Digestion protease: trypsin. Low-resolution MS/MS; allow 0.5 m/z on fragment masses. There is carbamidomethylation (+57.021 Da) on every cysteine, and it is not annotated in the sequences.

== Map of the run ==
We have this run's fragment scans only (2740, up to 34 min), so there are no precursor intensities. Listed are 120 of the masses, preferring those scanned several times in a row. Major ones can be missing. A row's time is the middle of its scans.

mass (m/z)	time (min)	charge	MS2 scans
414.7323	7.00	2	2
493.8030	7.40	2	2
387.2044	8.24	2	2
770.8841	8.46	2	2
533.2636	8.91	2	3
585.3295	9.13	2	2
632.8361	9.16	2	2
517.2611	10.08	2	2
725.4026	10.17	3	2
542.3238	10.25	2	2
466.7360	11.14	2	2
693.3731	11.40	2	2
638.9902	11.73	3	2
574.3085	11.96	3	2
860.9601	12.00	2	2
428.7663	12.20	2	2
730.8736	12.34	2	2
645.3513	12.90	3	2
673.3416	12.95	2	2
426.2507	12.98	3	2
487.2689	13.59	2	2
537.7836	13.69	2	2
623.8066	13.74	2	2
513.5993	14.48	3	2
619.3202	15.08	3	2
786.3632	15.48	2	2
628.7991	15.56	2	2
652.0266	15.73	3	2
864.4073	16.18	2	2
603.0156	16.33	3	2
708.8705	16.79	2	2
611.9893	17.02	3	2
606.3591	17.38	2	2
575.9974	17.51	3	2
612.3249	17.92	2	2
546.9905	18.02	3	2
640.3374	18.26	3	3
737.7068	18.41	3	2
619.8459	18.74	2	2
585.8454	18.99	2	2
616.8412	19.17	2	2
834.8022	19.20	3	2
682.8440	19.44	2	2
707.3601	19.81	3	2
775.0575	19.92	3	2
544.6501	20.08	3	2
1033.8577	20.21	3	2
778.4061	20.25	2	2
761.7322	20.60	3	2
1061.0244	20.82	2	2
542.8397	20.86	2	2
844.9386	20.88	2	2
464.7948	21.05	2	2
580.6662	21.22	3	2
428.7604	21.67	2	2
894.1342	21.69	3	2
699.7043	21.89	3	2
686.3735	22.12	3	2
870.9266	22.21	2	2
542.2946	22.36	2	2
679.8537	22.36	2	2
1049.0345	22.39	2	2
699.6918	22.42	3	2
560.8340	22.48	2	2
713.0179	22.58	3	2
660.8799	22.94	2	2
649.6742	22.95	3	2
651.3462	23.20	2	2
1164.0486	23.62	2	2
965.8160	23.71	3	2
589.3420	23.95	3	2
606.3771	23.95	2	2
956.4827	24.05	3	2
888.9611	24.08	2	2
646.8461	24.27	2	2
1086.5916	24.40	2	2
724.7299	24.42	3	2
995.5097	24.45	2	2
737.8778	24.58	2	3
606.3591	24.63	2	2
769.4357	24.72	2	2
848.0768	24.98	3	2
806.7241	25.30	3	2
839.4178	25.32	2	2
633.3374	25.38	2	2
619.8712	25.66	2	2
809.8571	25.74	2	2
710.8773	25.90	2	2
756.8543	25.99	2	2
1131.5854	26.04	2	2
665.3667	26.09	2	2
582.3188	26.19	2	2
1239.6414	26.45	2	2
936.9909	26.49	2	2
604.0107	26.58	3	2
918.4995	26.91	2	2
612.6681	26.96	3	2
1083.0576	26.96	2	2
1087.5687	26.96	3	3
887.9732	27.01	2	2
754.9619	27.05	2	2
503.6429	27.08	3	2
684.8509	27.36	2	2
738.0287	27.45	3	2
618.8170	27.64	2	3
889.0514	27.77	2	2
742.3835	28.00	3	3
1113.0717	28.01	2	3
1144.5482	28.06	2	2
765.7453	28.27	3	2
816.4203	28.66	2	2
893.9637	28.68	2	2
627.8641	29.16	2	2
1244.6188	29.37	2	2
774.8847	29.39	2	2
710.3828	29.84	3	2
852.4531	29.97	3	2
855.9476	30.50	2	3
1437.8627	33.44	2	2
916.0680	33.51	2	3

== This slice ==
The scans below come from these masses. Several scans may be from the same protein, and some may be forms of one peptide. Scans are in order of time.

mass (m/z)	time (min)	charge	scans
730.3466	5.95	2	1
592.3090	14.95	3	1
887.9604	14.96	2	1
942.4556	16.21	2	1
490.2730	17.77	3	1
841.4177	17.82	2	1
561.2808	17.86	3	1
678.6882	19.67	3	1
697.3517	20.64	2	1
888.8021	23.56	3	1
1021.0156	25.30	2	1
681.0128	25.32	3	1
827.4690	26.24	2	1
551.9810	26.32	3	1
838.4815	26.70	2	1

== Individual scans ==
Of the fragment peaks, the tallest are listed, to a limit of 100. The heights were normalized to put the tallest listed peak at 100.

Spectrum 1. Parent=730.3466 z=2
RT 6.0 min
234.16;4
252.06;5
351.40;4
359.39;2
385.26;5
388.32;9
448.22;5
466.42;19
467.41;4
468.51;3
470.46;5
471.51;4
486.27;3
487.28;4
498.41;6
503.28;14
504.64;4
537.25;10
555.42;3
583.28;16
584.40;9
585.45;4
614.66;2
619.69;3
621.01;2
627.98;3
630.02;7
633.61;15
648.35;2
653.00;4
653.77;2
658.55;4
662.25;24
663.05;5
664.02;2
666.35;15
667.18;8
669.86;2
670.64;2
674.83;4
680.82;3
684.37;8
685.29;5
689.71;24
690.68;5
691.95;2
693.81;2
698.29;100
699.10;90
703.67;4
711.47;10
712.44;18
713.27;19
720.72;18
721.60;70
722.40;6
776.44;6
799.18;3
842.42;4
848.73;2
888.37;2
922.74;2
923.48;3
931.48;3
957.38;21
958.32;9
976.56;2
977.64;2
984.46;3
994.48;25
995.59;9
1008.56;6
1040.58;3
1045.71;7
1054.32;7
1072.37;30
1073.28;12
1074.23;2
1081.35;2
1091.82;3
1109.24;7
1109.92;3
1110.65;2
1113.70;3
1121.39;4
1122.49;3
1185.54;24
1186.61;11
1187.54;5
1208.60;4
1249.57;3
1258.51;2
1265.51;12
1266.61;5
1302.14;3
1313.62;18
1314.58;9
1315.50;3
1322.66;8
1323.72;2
Ions assigned: 388.32 y3 +LKK | 503.28 y4 +D | 776.44 y7 +SAD | 923.48 y8 +M(ox) | 994.48 y9 +A | 1208.60 y11 +VD | 1265.51 y12 +G | 633.61 y12^2 | 1322.66 y13 +G | 252.06 b3 +HGG | 537.25 b6 +VDA | 684.37 b7 +M(ox) | 842.42 b9 +SA | 957.38 b10 +D | 1072.37 b11 +D | 1185.54 b12 +L | 1313.62 b13 +K | 486.27 y4-NH3 | 976.56 y9-H2O | 234.16 b3-H2O | 448.22 b5-H2O | 666.35 b7-H2O | 1054.32 b11-H2O | 721.60 p-H2O^2 | 667.18 b7-H2O isotope | 958.32 b10 isotope | 995.59 y9 isotope | 1073.28 b11 isotope | 1186.61 b12 isotope | 1266.61 y12 isotope | 1314.58 b13 isotope | 1323.72 y13 isotope
Plausible peptides: {"HGGVDAM(ox)SADDLKK": "99%"}
Source protein: Ribosomal protein (LEL_08184, A0A168F3A3, Akanthomyces lecanii)

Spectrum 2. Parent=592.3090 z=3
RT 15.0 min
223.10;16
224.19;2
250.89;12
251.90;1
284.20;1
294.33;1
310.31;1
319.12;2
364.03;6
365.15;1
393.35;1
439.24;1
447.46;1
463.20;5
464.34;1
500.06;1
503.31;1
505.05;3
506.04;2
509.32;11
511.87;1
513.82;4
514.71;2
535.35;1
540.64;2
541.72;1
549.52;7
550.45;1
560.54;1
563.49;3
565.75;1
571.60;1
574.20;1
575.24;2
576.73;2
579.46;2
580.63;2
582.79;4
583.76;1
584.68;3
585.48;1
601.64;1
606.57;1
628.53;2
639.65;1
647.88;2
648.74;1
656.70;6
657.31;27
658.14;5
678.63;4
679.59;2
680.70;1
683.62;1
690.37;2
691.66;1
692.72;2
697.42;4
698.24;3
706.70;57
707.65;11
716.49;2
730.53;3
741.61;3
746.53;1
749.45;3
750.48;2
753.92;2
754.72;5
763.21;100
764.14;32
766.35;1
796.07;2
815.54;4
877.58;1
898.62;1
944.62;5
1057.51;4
Ions assigned: 749.45 y7 | 706.70 y14^2 | 763.21 y15^2 +I | 509.32 y15^3 | 250.89 b2 +SY | 364.03 b3 +I | 463.20 b4 +V | 657.31 b6 +GH | 513.82 b10^2 | 549.52 b11^2 +A | 741.61 b15^2 | 223.10 a2 | 365.15 b3 isotope | 658.14 b6 isotope
Plausible peptides: {"SYIVGHGPSQADVAVFK": "99%"}
Source protein: Elongation factor 1-beta (LEL_01696, A0A168KU18, Akanthomyces lecanii)

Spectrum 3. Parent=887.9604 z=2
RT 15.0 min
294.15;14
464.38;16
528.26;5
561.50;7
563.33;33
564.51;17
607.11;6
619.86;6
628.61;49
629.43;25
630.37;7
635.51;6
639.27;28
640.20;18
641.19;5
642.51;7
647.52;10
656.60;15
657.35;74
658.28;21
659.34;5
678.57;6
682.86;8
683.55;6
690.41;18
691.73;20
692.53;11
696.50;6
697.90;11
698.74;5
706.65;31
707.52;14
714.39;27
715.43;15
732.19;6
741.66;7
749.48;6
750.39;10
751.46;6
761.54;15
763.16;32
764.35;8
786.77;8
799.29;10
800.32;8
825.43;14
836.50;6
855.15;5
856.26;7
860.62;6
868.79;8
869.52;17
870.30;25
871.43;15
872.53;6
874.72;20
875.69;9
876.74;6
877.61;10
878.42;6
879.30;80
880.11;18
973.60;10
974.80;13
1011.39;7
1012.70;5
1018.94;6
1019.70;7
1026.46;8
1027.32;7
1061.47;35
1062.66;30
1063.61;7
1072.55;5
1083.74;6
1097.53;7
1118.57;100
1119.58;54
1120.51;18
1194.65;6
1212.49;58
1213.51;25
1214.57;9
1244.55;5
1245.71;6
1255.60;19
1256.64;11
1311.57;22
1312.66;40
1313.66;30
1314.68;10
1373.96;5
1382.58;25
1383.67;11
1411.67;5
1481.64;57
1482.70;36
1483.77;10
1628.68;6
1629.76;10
The same neutral mass as scan 2, in a different charge state and at about the same time. Shared peaks include scan 2's b6, y7, y14^2 and y15^2.
Ions assigned: 294.15 y2 +FK | 464.38 y4 +AV | 563.33 y5 +V | 749.48 y7 +AD | 1061.47 y10 +PSQ | 1118.57 y11 +G | 1255.60 y12 +H | 628.61 y12^2 | 1312.66 y13 +G | 1411.67 y14 +V | 706.65 y14^2 | 763.16 y15^2 +I | 657.35 b6 | 714.39 b7 +G | 1026.46 b10 +PSQ | 1097.53 b11 +A | 1212.49 b12 +D | 1311.57 b13 +V | 1382.58 b14 +A | 1481.64 b15 +V | 1628.68 b16 +F | 639.27 b6-H2O | 1194.65 b12-H2O | 879.30 p-H2O^2 | 564.51 y5 isotope | 658.28 b6 isotope | 715.43 b7 isotope | 1062.66 y10 isotope | 1119.58 y11 isotope | 1213.51 b12 isotope | 1256.64 y12 isotope | 1313.66 y13 isotope | 1383.67 b14 isotope | 1482.70 b15 isotope
Plausible peptides: {"SYIVGHGPSQADVAVFK": "99%"}
Source protein: Elongation factor 1-beta (LEL_01696, A0A168KU18, Akanthomyces lecanii)

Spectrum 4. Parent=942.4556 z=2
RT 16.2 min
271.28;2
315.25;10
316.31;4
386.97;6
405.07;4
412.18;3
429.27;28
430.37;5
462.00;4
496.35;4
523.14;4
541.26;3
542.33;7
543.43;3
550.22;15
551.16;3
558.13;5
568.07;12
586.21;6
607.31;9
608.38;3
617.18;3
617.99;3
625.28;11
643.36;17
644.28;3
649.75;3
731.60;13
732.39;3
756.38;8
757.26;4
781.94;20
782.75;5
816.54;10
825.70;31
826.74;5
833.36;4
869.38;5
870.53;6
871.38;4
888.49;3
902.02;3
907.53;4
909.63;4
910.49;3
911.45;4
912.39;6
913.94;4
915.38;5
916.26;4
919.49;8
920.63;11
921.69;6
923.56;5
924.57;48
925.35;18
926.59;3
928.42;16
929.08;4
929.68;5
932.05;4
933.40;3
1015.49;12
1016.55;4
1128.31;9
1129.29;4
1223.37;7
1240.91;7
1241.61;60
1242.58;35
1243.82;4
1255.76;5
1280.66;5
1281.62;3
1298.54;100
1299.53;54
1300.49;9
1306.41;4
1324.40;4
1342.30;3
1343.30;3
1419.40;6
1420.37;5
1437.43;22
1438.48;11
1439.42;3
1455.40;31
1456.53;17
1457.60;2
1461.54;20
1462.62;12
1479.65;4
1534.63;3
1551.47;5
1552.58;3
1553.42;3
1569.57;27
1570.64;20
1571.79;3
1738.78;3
Ions assigned: 315.25 y3 +PAK | 429.27 y4 +N | 542.33 y5 +I | 756.38 y7 +LT | 928.42 y9 +GD | 1015.49 y10 +S | 1241.61 y12 +PE | 1298.54 y13 +G | 1461.54 y14 +Y | 731.60 y14^2 | 781.94 y15^2 +T | 825.70 y16^2 +S | 586.21 b5 | 869.38 b8 +GPE | 1128.31 b11 +SGD | 1455.40 b14 +LTI | 1569.57 b15 +N | 412.18 y4-NH3 | 911.45 y9-NH3 | 1280.66 y13-H2O | 816.54 y16-H2O^2 | 405.07 b4-H2O | 568.07 b5-H2O | 1324.40 b13-H2O | 1437.43 b14-H2O | 558.13 a5 | 625.28 b6-H2O or y6-H2O | 643.36 y6 or b6 | 430.37 y4 isotope | 757.26 y7 isotope | 1016.55 y10 isotope | 1129.29 b11 isotope | 1242.58 y12 isotope | 1299.53 y13 isotope | 1438.48 b14-H2O isotope | 1456.53 b14 isotope | 1462.62 y14 isotope | 1570.64 b15 isotope
Plausible peptides: {"AYSTYGPESGDLTINPAK": "99%"}
Source protein: Elongation factor 1-beta (LEL_01696, A0A168KU18, Akanthomyces lecanii)

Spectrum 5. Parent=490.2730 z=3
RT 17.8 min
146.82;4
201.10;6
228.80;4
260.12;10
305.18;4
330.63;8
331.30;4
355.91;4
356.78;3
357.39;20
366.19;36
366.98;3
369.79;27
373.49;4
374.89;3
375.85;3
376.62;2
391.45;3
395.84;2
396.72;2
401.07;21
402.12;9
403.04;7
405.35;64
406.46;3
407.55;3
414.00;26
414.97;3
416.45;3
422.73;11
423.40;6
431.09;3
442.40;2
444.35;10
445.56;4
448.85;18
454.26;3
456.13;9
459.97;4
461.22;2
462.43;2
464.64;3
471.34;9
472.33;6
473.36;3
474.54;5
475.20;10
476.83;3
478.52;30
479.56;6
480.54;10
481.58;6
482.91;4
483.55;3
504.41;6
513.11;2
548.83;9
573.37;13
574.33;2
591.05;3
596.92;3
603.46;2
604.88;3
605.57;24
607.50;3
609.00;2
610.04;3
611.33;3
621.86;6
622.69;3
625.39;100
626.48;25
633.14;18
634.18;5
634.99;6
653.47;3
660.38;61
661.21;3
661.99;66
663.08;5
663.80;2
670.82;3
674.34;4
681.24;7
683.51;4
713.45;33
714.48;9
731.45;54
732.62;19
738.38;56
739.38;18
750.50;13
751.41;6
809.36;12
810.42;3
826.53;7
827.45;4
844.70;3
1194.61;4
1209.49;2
Ions assigned: 260.12 y2 +IK | 444.35 y4 +AL | 573.37 y5 +E | 660.38 y6 +S | 330.63 y6^2 | 731.45 y7 +A | 366.19 y7^2 | 422.73 y8^2 +I | 670.82 y12^2 | 625.39 b5 | 738.38 b6 +I | 369.79 b6^2 | 809.36 b7 +A | 405.35 b7^2 | 448.85 b8^2 +S | 548.83 b10^2 +EA | 605.57 b11^2 +L | 661.99 b12^2 +I | 357.39 y7-H2O^2 | 414.00 y8-H2O^2 | 461.22 b4-NH3 | 574.33 y5 isotope | 626.48 b5 isotope | 661.21 y6 isotope | 732.62 y7 isotope | 739.38 b6 isotope | 810.42 b7 isotope
Plausible peptides: {"KYDAFIASEALIK": "99%"}
Source protein: Ribosomal protein (LEL_08184, A0A168F3A3, Akanthomyces lecanii)

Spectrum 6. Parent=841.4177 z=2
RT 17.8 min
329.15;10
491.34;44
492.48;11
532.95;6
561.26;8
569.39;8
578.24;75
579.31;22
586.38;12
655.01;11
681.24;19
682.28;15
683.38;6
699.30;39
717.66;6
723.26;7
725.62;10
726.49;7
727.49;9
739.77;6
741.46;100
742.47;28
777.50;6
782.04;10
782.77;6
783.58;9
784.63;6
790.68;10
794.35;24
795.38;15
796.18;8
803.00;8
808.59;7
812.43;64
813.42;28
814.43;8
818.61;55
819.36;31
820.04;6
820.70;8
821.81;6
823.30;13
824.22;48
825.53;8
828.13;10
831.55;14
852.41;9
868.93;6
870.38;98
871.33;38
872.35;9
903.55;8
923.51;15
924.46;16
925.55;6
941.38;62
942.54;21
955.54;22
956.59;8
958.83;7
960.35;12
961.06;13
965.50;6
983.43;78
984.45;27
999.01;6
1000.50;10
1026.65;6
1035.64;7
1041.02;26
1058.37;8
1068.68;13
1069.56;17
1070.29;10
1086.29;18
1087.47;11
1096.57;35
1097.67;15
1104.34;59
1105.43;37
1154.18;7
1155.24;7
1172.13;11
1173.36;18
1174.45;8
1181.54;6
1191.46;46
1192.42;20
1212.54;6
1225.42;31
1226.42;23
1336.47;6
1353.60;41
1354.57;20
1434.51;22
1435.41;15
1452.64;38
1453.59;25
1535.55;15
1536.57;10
Ions assigned: 491.34 y4 | 578.24 y5 +S | 741.46 y6 +Y | 870.38 y7 +E | 983.43 y8 +L | 1096.57 y9 +L | 1225.42 y10 +E | 1353.60 y11 +Q | 1452.64 y12 +V | 329.15 b3 +TQV | 586.38 b5 +QE | 699.30 b6 +L | 812.43 b7 +L | 941.38 b8 +E | 1191.46 b10 +YS | 1434.51 b12 +NE | 1535.55 b13 +T | 561.26 y5-NH3 | 723.26 y6-H2O | 965.50 y8-H2O | 681.24 b6-H2O | 794.35 b7-H2O | 923.51 b8-H2O | 924.46 b8-NH3 | 492.48 y4 isotope | 579.31 y5 isotope | 742.47 y6 isotope | 813.42 b7 isotope | 871.33 y7 isotope | 925.55 b8-NH3 isotope | 942.54 b8 isotope | 984.45 y8 isotope | 1097.67 y9 isotope | 1192.42 b10 isotope | 1226.42 y10 isotope | 1354.57 y11 isotope | 1435.41 b12 isotope | 1453.59 y12 isotope | 1536.57 b13 isotope
Plausible peptides: {"TQVQELLEYSNETK": "99%"}
Source protein: Ribosomal protein (LEL_08184, A0A168F3A3, Akanthomyces lecanii)

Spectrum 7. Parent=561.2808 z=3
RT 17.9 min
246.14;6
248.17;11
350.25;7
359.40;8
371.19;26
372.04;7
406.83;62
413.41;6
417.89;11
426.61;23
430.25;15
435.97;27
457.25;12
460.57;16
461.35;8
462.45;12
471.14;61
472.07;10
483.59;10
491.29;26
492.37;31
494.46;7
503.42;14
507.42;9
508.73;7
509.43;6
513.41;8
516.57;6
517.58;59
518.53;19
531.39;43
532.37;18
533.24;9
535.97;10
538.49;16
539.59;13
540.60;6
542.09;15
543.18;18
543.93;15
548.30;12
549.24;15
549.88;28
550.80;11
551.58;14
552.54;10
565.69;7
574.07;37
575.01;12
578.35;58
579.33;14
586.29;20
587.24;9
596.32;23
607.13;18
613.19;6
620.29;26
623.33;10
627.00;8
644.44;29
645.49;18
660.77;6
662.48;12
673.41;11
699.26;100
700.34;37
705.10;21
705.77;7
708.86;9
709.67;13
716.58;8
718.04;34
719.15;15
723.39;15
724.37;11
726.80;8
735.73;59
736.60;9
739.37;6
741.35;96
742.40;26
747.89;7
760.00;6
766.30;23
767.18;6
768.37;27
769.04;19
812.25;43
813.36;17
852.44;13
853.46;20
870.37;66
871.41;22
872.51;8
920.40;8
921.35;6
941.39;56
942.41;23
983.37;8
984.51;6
Same neutral mass as scan 6, in a different charge state and at about the same time. The peaks in common include that scan's b6, b7, b8, y4, y5, y6, y7 and y8.
Ions assigned: 248.17 y2 +TK | 491.29 y4 +NE | 246.14 y4^2 | 578.35 y5 +S | 741.35 y6 +Y | 870.37 y7 +E | 435.97 y7^2 | 983.37 y8 +L | 492.37 y8^2 | 613.19 y10^2 +EL | 726.80 y12^2 +VQ | 457.25 b4 | 586.29 b5 +E | 699.26 b6 +L | 812.25 b7 +L | 406.83 b7^2 | 941.39 b8 +E | 471.14 b8^2 | 596.32 b10^2 +YS | 718.04 b12^2 +NE | 768.37 b13^2 +T | 579.33 y5 isotope | 587.24 b5 isotope | 700.34 b6 isotope | 742.40 y6 isotope | 813.36 b7 isotope | 871.41 y7 isotope | 942.41 b8 isotope | 984.51 y8 isotope
Plausible peptides: {"TQVQELLEYSNETK": "99%"}
Source protein: Ribosomal protein (LEL_08184, A0A168F3A3, Akanthomyces lecanii)

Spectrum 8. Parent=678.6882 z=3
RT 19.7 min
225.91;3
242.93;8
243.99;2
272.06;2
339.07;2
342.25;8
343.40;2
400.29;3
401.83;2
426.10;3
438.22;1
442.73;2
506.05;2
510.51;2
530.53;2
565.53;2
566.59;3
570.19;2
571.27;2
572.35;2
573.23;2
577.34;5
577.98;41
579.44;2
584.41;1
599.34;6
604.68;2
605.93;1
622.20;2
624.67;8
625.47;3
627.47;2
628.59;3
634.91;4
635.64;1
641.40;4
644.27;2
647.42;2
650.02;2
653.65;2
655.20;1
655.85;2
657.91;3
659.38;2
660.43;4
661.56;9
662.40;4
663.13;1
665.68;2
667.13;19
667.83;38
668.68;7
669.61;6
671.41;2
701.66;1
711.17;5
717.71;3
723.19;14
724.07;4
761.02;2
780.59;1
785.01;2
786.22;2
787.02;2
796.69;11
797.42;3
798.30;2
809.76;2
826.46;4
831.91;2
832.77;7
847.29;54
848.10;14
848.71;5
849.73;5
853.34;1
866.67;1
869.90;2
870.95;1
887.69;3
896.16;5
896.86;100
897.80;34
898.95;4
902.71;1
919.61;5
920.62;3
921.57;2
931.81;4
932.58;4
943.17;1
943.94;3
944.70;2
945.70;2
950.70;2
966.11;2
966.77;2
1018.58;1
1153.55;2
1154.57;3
Ions assigned: 566.59 y10^2 | 723.19 y13^2 +AEI | 796.69 y14^2 +F | 847.29 y15^2 +T | 896.86 y16^2 +V | 342.25 b3 +NQV | 661.56 b6 +TFA | 662.40 b6 isotope
Plausible peptides: {"NQVTFAEIITDRDEAALK": "95%"}
Source protein: Nucleosome assembly protein (LEL_04265, A0A162K3J8, Akanthomyces lecanii)

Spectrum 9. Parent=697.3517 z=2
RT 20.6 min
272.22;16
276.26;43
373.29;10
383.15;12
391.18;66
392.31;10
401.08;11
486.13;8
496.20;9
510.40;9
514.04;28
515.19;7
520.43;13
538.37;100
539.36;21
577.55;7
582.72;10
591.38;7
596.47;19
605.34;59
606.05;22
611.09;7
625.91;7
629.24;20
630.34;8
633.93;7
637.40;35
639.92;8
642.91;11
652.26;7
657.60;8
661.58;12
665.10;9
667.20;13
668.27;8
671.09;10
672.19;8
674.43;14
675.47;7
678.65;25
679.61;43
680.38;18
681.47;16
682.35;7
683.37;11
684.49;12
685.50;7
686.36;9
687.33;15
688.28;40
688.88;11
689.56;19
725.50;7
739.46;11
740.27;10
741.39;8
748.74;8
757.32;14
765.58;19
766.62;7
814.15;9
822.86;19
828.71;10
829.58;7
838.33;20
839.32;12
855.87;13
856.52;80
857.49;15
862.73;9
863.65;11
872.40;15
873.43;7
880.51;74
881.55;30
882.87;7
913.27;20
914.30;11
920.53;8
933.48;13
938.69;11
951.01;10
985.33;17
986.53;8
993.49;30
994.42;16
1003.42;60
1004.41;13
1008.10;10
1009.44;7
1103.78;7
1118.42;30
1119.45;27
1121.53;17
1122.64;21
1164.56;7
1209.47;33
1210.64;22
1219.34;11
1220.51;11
Ions assigned: 276.26 y2 +TR | 391.18 y3 +D | 538.37 y4 +F | 637.40 y5 +V | 880.51 y7 +DQ | 993.49 y8 +L | 1122.64 y9 +E | 1209.47 y10 +S | 605.34 y10^2 | 272.22 b3 +AIS | 401.08 b4 +E | 629.24 b6 +LD | 757.32 b7 +Q | 856.52 b8 +V | 1003.42 b9 +F | 1118.42 b10 +D | 496.20 b5-H2O | 838.33 b8-H2O | 373.29 a4 or y3-H2O | 383.15 b4-H2O or y6^2 | 688.28 p-H2O^2 | 392.31 y3 isotope | 539.36 y4 isotope | 630.34 b6 isotope | 839.32 b8-H2O isotope | 857.49 b8 isotope | 881.55 y7 isotope | 994.42 y8 isotope | 1004.41 b9 isotope | 1119.45 b10 isotope | 1210.64 y10 isotope
Plausible peptides: {"AISELDQVFDTR": "99%"}
Source protein: 4-aminobutyrate aminotransferase (LEL_03591, A0A168J7T2, Akanthomyces lecanii)

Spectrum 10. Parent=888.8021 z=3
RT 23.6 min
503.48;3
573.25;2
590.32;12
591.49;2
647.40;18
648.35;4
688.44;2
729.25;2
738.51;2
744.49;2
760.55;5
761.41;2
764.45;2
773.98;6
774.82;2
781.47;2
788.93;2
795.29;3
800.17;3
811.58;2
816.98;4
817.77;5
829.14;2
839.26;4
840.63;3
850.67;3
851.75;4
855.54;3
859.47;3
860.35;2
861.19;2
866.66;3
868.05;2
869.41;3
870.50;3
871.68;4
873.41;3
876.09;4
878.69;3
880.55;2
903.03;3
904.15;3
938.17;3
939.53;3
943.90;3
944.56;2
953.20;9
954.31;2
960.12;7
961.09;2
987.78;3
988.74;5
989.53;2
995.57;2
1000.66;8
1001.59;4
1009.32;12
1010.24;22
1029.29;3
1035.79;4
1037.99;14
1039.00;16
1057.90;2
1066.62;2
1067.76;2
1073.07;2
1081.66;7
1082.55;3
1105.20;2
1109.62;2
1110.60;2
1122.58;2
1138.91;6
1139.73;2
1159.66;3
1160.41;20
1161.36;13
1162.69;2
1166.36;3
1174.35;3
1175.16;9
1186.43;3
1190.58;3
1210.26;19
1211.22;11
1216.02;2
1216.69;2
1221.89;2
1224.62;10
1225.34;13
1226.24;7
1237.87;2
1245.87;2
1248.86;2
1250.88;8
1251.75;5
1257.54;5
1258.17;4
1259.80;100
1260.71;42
Ions assigned: -
Plausible peptides: no peptide assigned

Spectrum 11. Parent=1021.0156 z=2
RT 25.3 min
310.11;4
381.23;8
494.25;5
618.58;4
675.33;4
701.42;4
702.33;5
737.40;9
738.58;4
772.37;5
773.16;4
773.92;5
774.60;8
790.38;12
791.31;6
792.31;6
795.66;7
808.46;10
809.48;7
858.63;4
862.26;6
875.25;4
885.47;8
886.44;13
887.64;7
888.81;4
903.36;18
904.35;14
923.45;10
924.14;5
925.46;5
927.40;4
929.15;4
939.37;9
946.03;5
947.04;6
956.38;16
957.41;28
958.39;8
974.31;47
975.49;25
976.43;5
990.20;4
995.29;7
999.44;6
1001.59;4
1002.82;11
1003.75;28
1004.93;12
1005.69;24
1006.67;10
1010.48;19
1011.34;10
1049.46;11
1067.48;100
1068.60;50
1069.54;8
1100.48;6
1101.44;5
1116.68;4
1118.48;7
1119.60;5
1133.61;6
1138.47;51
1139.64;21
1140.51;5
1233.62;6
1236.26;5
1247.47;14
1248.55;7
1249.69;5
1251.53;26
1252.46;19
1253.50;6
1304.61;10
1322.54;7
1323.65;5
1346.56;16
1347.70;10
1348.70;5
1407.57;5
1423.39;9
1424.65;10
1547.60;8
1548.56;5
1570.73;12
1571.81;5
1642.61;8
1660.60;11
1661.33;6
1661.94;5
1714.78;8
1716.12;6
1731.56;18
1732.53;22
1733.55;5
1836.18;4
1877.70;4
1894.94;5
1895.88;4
Ions assigned: 310.11 y2 +YK | 381.23 y3 +A | 494.25 y4 +L | 737.40 y6 +NE | 808.46 y7 +A | 923.45 y8 +D | 1010.48 y9 +S | 1067.48 y10 +G | 1138.47 y11 +A | 1251.53 y12 +L | 1322.54 y13 +A | 1423.39 y14 +T | 1570.73 y15 +F | 790.38 b8 | 903.36 b9 +L | 974.31 b10 +A | 1118.48 b12 +GS | 1304.61 b14 +DA | 1547.60 b16 +NE | 1660.60 b17 +L | 1731.56 b18 +A | 1894.94 b19 +Y | 1049.46 y10-H2O | 701.42 b7-H2O | 702.33 b7-NH3 | 772.37 b8-H2O | 885.47 b9-H2O | 886.44 b9-NH3 | 956.38 b10-H2O | 957.41 b10-NH3 | 1100.48 b12-H2O | 1642.61 b17-H2O | 1714.78 b18-NH3 | 1877.70 b19-NH3 | 738.58 y6 isotope | 958.39 b10-NH3 isotope | 975.49 b10 isotope | 1011.34 y9 isotope | 1068.60 y10 isotope | 1119.60 b12 isotope | 1139.64 y11 isotope | 1252.46 y12 isotope | 1323.65 y13 isotope | 1548.56 b16 isotope | 1571.81 y15 isotope | 1732.53 b18 isotope | 1895.88 b19 isotope
Plausible peptides: {"GLSNVFTALAGSDANELAYK": "99%"}
Source protein: 4-aminobutyrate aminotransferase (LEL_03591, A0A168J7T2, Akanthomyces lecanii)

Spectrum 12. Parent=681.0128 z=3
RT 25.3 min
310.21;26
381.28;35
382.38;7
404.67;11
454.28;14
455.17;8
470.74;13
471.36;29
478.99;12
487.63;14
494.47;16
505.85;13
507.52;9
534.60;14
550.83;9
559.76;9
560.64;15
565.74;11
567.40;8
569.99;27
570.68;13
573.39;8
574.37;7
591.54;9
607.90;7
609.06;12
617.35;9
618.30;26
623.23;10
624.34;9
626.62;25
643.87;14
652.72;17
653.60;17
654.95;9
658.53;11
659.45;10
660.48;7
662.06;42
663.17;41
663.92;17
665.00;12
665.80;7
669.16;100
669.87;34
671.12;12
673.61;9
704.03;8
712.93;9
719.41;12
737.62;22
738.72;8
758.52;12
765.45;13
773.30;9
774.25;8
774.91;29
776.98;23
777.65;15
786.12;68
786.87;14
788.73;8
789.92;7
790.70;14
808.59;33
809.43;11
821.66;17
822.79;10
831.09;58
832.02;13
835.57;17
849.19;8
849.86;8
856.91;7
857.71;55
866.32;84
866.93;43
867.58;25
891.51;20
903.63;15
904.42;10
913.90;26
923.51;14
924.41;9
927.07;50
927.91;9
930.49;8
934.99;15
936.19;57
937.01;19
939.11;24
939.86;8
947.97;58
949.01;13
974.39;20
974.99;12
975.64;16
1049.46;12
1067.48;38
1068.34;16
The same neutral mass as scan 11, in a different charge state and at about the same time. Recurring here: that scan's b9, y2, y3, y4, y6, y7, y8 and y10.
Ions assigned: 310.21 y2 +YK | 381.28 y3 +A | 494.47 y4 +L | 623.23 y5 +E | 737.62 y6 +N | 808.59 y7 +A | 923.51 y8 +D | 1067.48 y10 +GS | 534.60 y10^2 | 569.99 y11^2 +A | 626.62 y12^2 +L | 662.06 y13^2 +A | 786.12 y15^2 +FT | 835.57 y16^2 +V | 936.19 y18^2 +SN | 471.36 b5 | 618.30 b6 +F | 903.63 b9 +TAL | 831.09 b17^2 | 866.32 b18^2 +A | 947.97 b19^2 +Y | 857.71 b18-H2O^2 | 617.35 b13^2 or y12-H2O^2 | 719.41 b7 or y6-H2O | 382.38 y3 isotope | 738.72 y6 isotope | 809.43 y7 isotope | 924.41 y8 isotope | 1068.34 y10 isotope
Plausible peptides: {"GLSNVFTALAGSDANELAYK": "99%"}
Source protein: 4-aminobutyrate aminotransferase (LEL_03591, A0A168J7T2, Akanthomyces lecanii)

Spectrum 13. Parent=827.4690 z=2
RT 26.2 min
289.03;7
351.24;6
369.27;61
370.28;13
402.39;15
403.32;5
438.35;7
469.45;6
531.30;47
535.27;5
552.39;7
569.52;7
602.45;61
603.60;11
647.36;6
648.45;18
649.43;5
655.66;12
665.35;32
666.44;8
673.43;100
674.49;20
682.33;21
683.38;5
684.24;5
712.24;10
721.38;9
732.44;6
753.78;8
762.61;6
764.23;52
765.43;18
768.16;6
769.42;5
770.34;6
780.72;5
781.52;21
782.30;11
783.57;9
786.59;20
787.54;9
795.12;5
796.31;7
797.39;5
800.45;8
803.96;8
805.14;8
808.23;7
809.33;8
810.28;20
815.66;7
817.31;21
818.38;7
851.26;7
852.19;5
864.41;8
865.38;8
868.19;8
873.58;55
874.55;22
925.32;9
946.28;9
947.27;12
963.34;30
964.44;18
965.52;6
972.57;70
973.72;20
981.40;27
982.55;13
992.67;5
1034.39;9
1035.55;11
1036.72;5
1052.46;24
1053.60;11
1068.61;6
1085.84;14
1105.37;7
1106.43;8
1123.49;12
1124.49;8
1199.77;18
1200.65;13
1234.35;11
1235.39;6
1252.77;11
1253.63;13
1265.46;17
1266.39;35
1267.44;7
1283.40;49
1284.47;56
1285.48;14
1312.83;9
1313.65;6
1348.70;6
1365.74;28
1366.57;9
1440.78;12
Ions assigned: 289.03 y2 +NR | 402.39 y3 +L | 531.30 y4 +E | 602.45 y5 +A | 673.43 y6 +A | 786.59 y7 +I | 1440.78 y14 | 981.40 b10 | 1123.49 b12 +AA | 1252.77 b13 +E | 1365.74 b14 +L | 1035.55 b11-NH3 | 1348.70 b14-NH3 | 403.32 y3 isotope | 603.60 y5 isotope | 674.49 y6 isotope | 787.54 y7 isotope | 982.55 b10 isotope | 1036.72 b11-NH3 isotope | 1124.49 b12 isotope | 1366.57 b14 isotope
Plausible peptides: {"NVGSLNIVAIAAELNR": "98%"}
Source protein: Dihydrolipoamide acetyltransferase component of pyruvate dehydrogenase complex (LEL_01686, A0A168KTR3, Akanthomyces lecanii)

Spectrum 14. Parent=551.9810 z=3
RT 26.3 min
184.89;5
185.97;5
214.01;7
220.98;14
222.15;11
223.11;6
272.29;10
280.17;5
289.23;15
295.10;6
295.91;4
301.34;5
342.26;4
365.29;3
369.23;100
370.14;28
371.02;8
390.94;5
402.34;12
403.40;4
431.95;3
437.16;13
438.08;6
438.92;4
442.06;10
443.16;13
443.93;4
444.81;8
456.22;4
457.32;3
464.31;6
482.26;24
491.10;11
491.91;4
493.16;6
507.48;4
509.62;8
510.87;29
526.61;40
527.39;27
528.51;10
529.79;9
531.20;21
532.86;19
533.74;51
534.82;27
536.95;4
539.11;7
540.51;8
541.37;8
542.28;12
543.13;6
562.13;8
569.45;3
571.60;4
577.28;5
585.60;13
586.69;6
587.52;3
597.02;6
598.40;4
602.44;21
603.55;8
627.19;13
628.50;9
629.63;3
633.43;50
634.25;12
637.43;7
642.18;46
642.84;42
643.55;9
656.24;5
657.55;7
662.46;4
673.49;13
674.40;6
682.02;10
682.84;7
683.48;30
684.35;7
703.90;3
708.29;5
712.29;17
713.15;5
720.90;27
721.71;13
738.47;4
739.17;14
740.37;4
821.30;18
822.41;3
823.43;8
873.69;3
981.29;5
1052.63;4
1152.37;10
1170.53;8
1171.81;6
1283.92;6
The same neutral mass as scan 13, in a different charge state and at about the same time. Recurring here: scan 13's y2, y3, y4, y5 and y6.
Ions assigned: 289.23 y2 +NR | 402.34 y3 +L | 531.20 y4 +E | 602.44 y5 +A | 673.49 y6 +A | 720.90 y14^2 | 1052.63 b11 | 627.19 b13^2 +AE | 272.29 y2-NH3 | 526.61 b11^2 or y10-H2O^2 | 683.48 b14^2 or y13-H2O^2 | 403.40 y3 isotope | 603.55 y5 isotope | 674.40 y6 isotope
Plausible peptides: {"NVGSLNIVAIAAELNR": "90%"}
Source protein: Dihydrolipoamide acetyltransferase component of pyruvate dehydrogenase complex (LEL_01686, A0A168KTR3, Akanthomyces lecanii)

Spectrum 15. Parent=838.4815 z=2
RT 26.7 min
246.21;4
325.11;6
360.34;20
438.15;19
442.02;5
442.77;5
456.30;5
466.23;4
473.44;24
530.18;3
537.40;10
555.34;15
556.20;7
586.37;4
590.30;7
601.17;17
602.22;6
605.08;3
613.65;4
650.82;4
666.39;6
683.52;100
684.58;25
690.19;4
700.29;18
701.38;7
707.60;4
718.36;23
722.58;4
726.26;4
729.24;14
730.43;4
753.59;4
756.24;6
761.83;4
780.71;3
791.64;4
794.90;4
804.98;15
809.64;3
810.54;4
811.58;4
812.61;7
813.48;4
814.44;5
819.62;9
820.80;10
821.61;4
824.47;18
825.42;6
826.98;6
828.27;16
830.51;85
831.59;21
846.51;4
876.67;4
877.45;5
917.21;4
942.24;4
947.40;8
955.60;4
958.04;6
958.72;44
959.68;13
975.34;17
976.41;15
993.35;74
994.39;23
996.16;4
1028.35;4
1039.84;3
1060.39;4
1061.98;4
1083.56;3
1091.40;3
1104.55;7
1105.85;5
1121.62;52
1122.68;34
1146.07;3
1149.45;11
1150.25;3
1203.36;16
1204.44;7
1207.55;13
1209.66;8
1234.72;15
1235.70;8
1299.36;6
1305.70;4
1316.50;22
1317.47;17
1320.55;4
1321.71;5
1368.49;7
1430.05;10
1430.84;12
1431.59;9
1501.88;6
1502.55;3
Ions assigned: 246.21 y2 +AR | 360.34 y3 +N | 473.44 y4 +L | 586.37 y5 +I | 683.52 y6 +P | 830.51 y7 +F | 958.72 y8 +Q | 1121.62 y9 +Y | 1234.72 y10 +L | 1305.70 y11 +A | 555.34 b6 | 718.36 b7 +Y | 846.51 b8 +Q | 993.35 b9 +F | 1430.84 b13 | 1501.88 b14 +A | 456.30 y4-NH3 | 666.39 y6-NH3 | 1104.55 y9-NH3 | 537.40 b6-H2O | 700.29 b7-H2O | 556.20 b6 isotope | 684.58 y6 isotope | 701.38 b7-H2O isotope | 831.59 y7 isotope | 959.68 y8 isotope | 994.39 b9 isotope | 1122.68 y9 isotope | 1235.70 y10 isotope
Plausible peptides: {"AVSLALYQFPILNAR": "99%"}
Source protein: Dihydrolipoamide acetyltransferase component of pyruvate dehydrogenase complex (LEL_01686, A0A168KTR3, Akanthomyces lecanii)

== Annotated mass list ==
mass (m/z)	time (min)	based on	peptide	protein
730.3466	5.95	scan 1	HGGVDAM(ox)SADDLKK	Ribosomal protein (A0A168F3A3)
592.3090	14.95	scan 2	SYIVGHGPSQADVAVFK	Elongation factor 1-beta (A0A168KU18)
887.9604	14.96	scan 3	SYIVGHGPSQADVAVFK	Elongation factor 1-beta (A0A168KU18)
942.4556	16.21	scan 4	AYSTYGPESGDLTINPAK	Elongation factor 1-beta (A0A168KU18)
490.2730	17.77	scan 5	KYDAFIASEALIK	Ribosomal protein (A0A168F3A3)
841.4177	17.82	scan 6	TQVQELLEYSNETK	Ribosomal protein (A0A168F3A3)
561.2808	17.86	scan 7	TQVQELLEYSNETK	Ribosomal protein (A0A168F3A3)
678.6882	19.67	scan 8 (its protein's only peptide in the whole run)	NQVTFAEIITDRDEAALK	Nucleosome assembly protein (A0A162K3J8) (rests on one peptide)
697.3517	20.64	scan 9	AISELDQVFDTR	4-aminobutyrate aminotransferase (A0A168J7T2)
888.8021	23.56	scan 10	unknown	-
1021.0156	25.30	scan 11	GLSNVFTALAGSDANELAYK	4-aminobutyrate aminotransferase (A0A168J7T2)
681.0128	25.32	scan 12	GLSNVFTALAGSDANELAYK	4-aminobutyrate aminotransferase (A0A168J7T2)
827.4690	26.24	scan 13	NVGSLNIVAIAAELNR	Dihydrolipoamide acetyltransferase component of pyruvate dehydrogenase complex (A0A168KTR3)
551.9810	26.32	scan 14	NVGSLNIVAIAAELNR	Dihydrolipoamide acetyltransferase component of pyruvate dehydrogenase complex (A0A168KTR3)
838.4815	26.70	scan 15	AVSLALYQFPILNAR	Dihydrolipoamide acetyltransferase component of pyruvate dehydrogenase complex (A0A168KTR3)

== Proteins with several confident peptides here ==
- Scans 1, 5, 6 and 7: 3 peptides of Ribosomal protein (LEL_08184, A0A168F3A3, Akanthomyces lecanii). These scans cover residues 11-24, 79-92 and 106-118 of its 217 residues.
- Scans 2, 3 and 4: 2 peptides of Elongation factor 1-beta (LEL_01696, A0A168KU18, Akanthomyces lecanii). These scans cover residues 23-39 and 77-94 of its 227 residues.
- Scans 9, 11 and 12: 2 peptides of 4-aminobutyrate aminotransferase (LEL_03591, A0A168J7T2, Akanthomyces lecanii). These scans cover residues 58-69 and 154-173 of its 498 residues.
- Scans 13, 14 and 15: 2 peptides of Dihydrolipoamide acetyltransferase component of pyruvate dehydrogenase complex (LEL_01686, A0A168KTR3, Akanthomyces lecanii). These scans cover residues 307-321 and 359-374 of its 480 residues.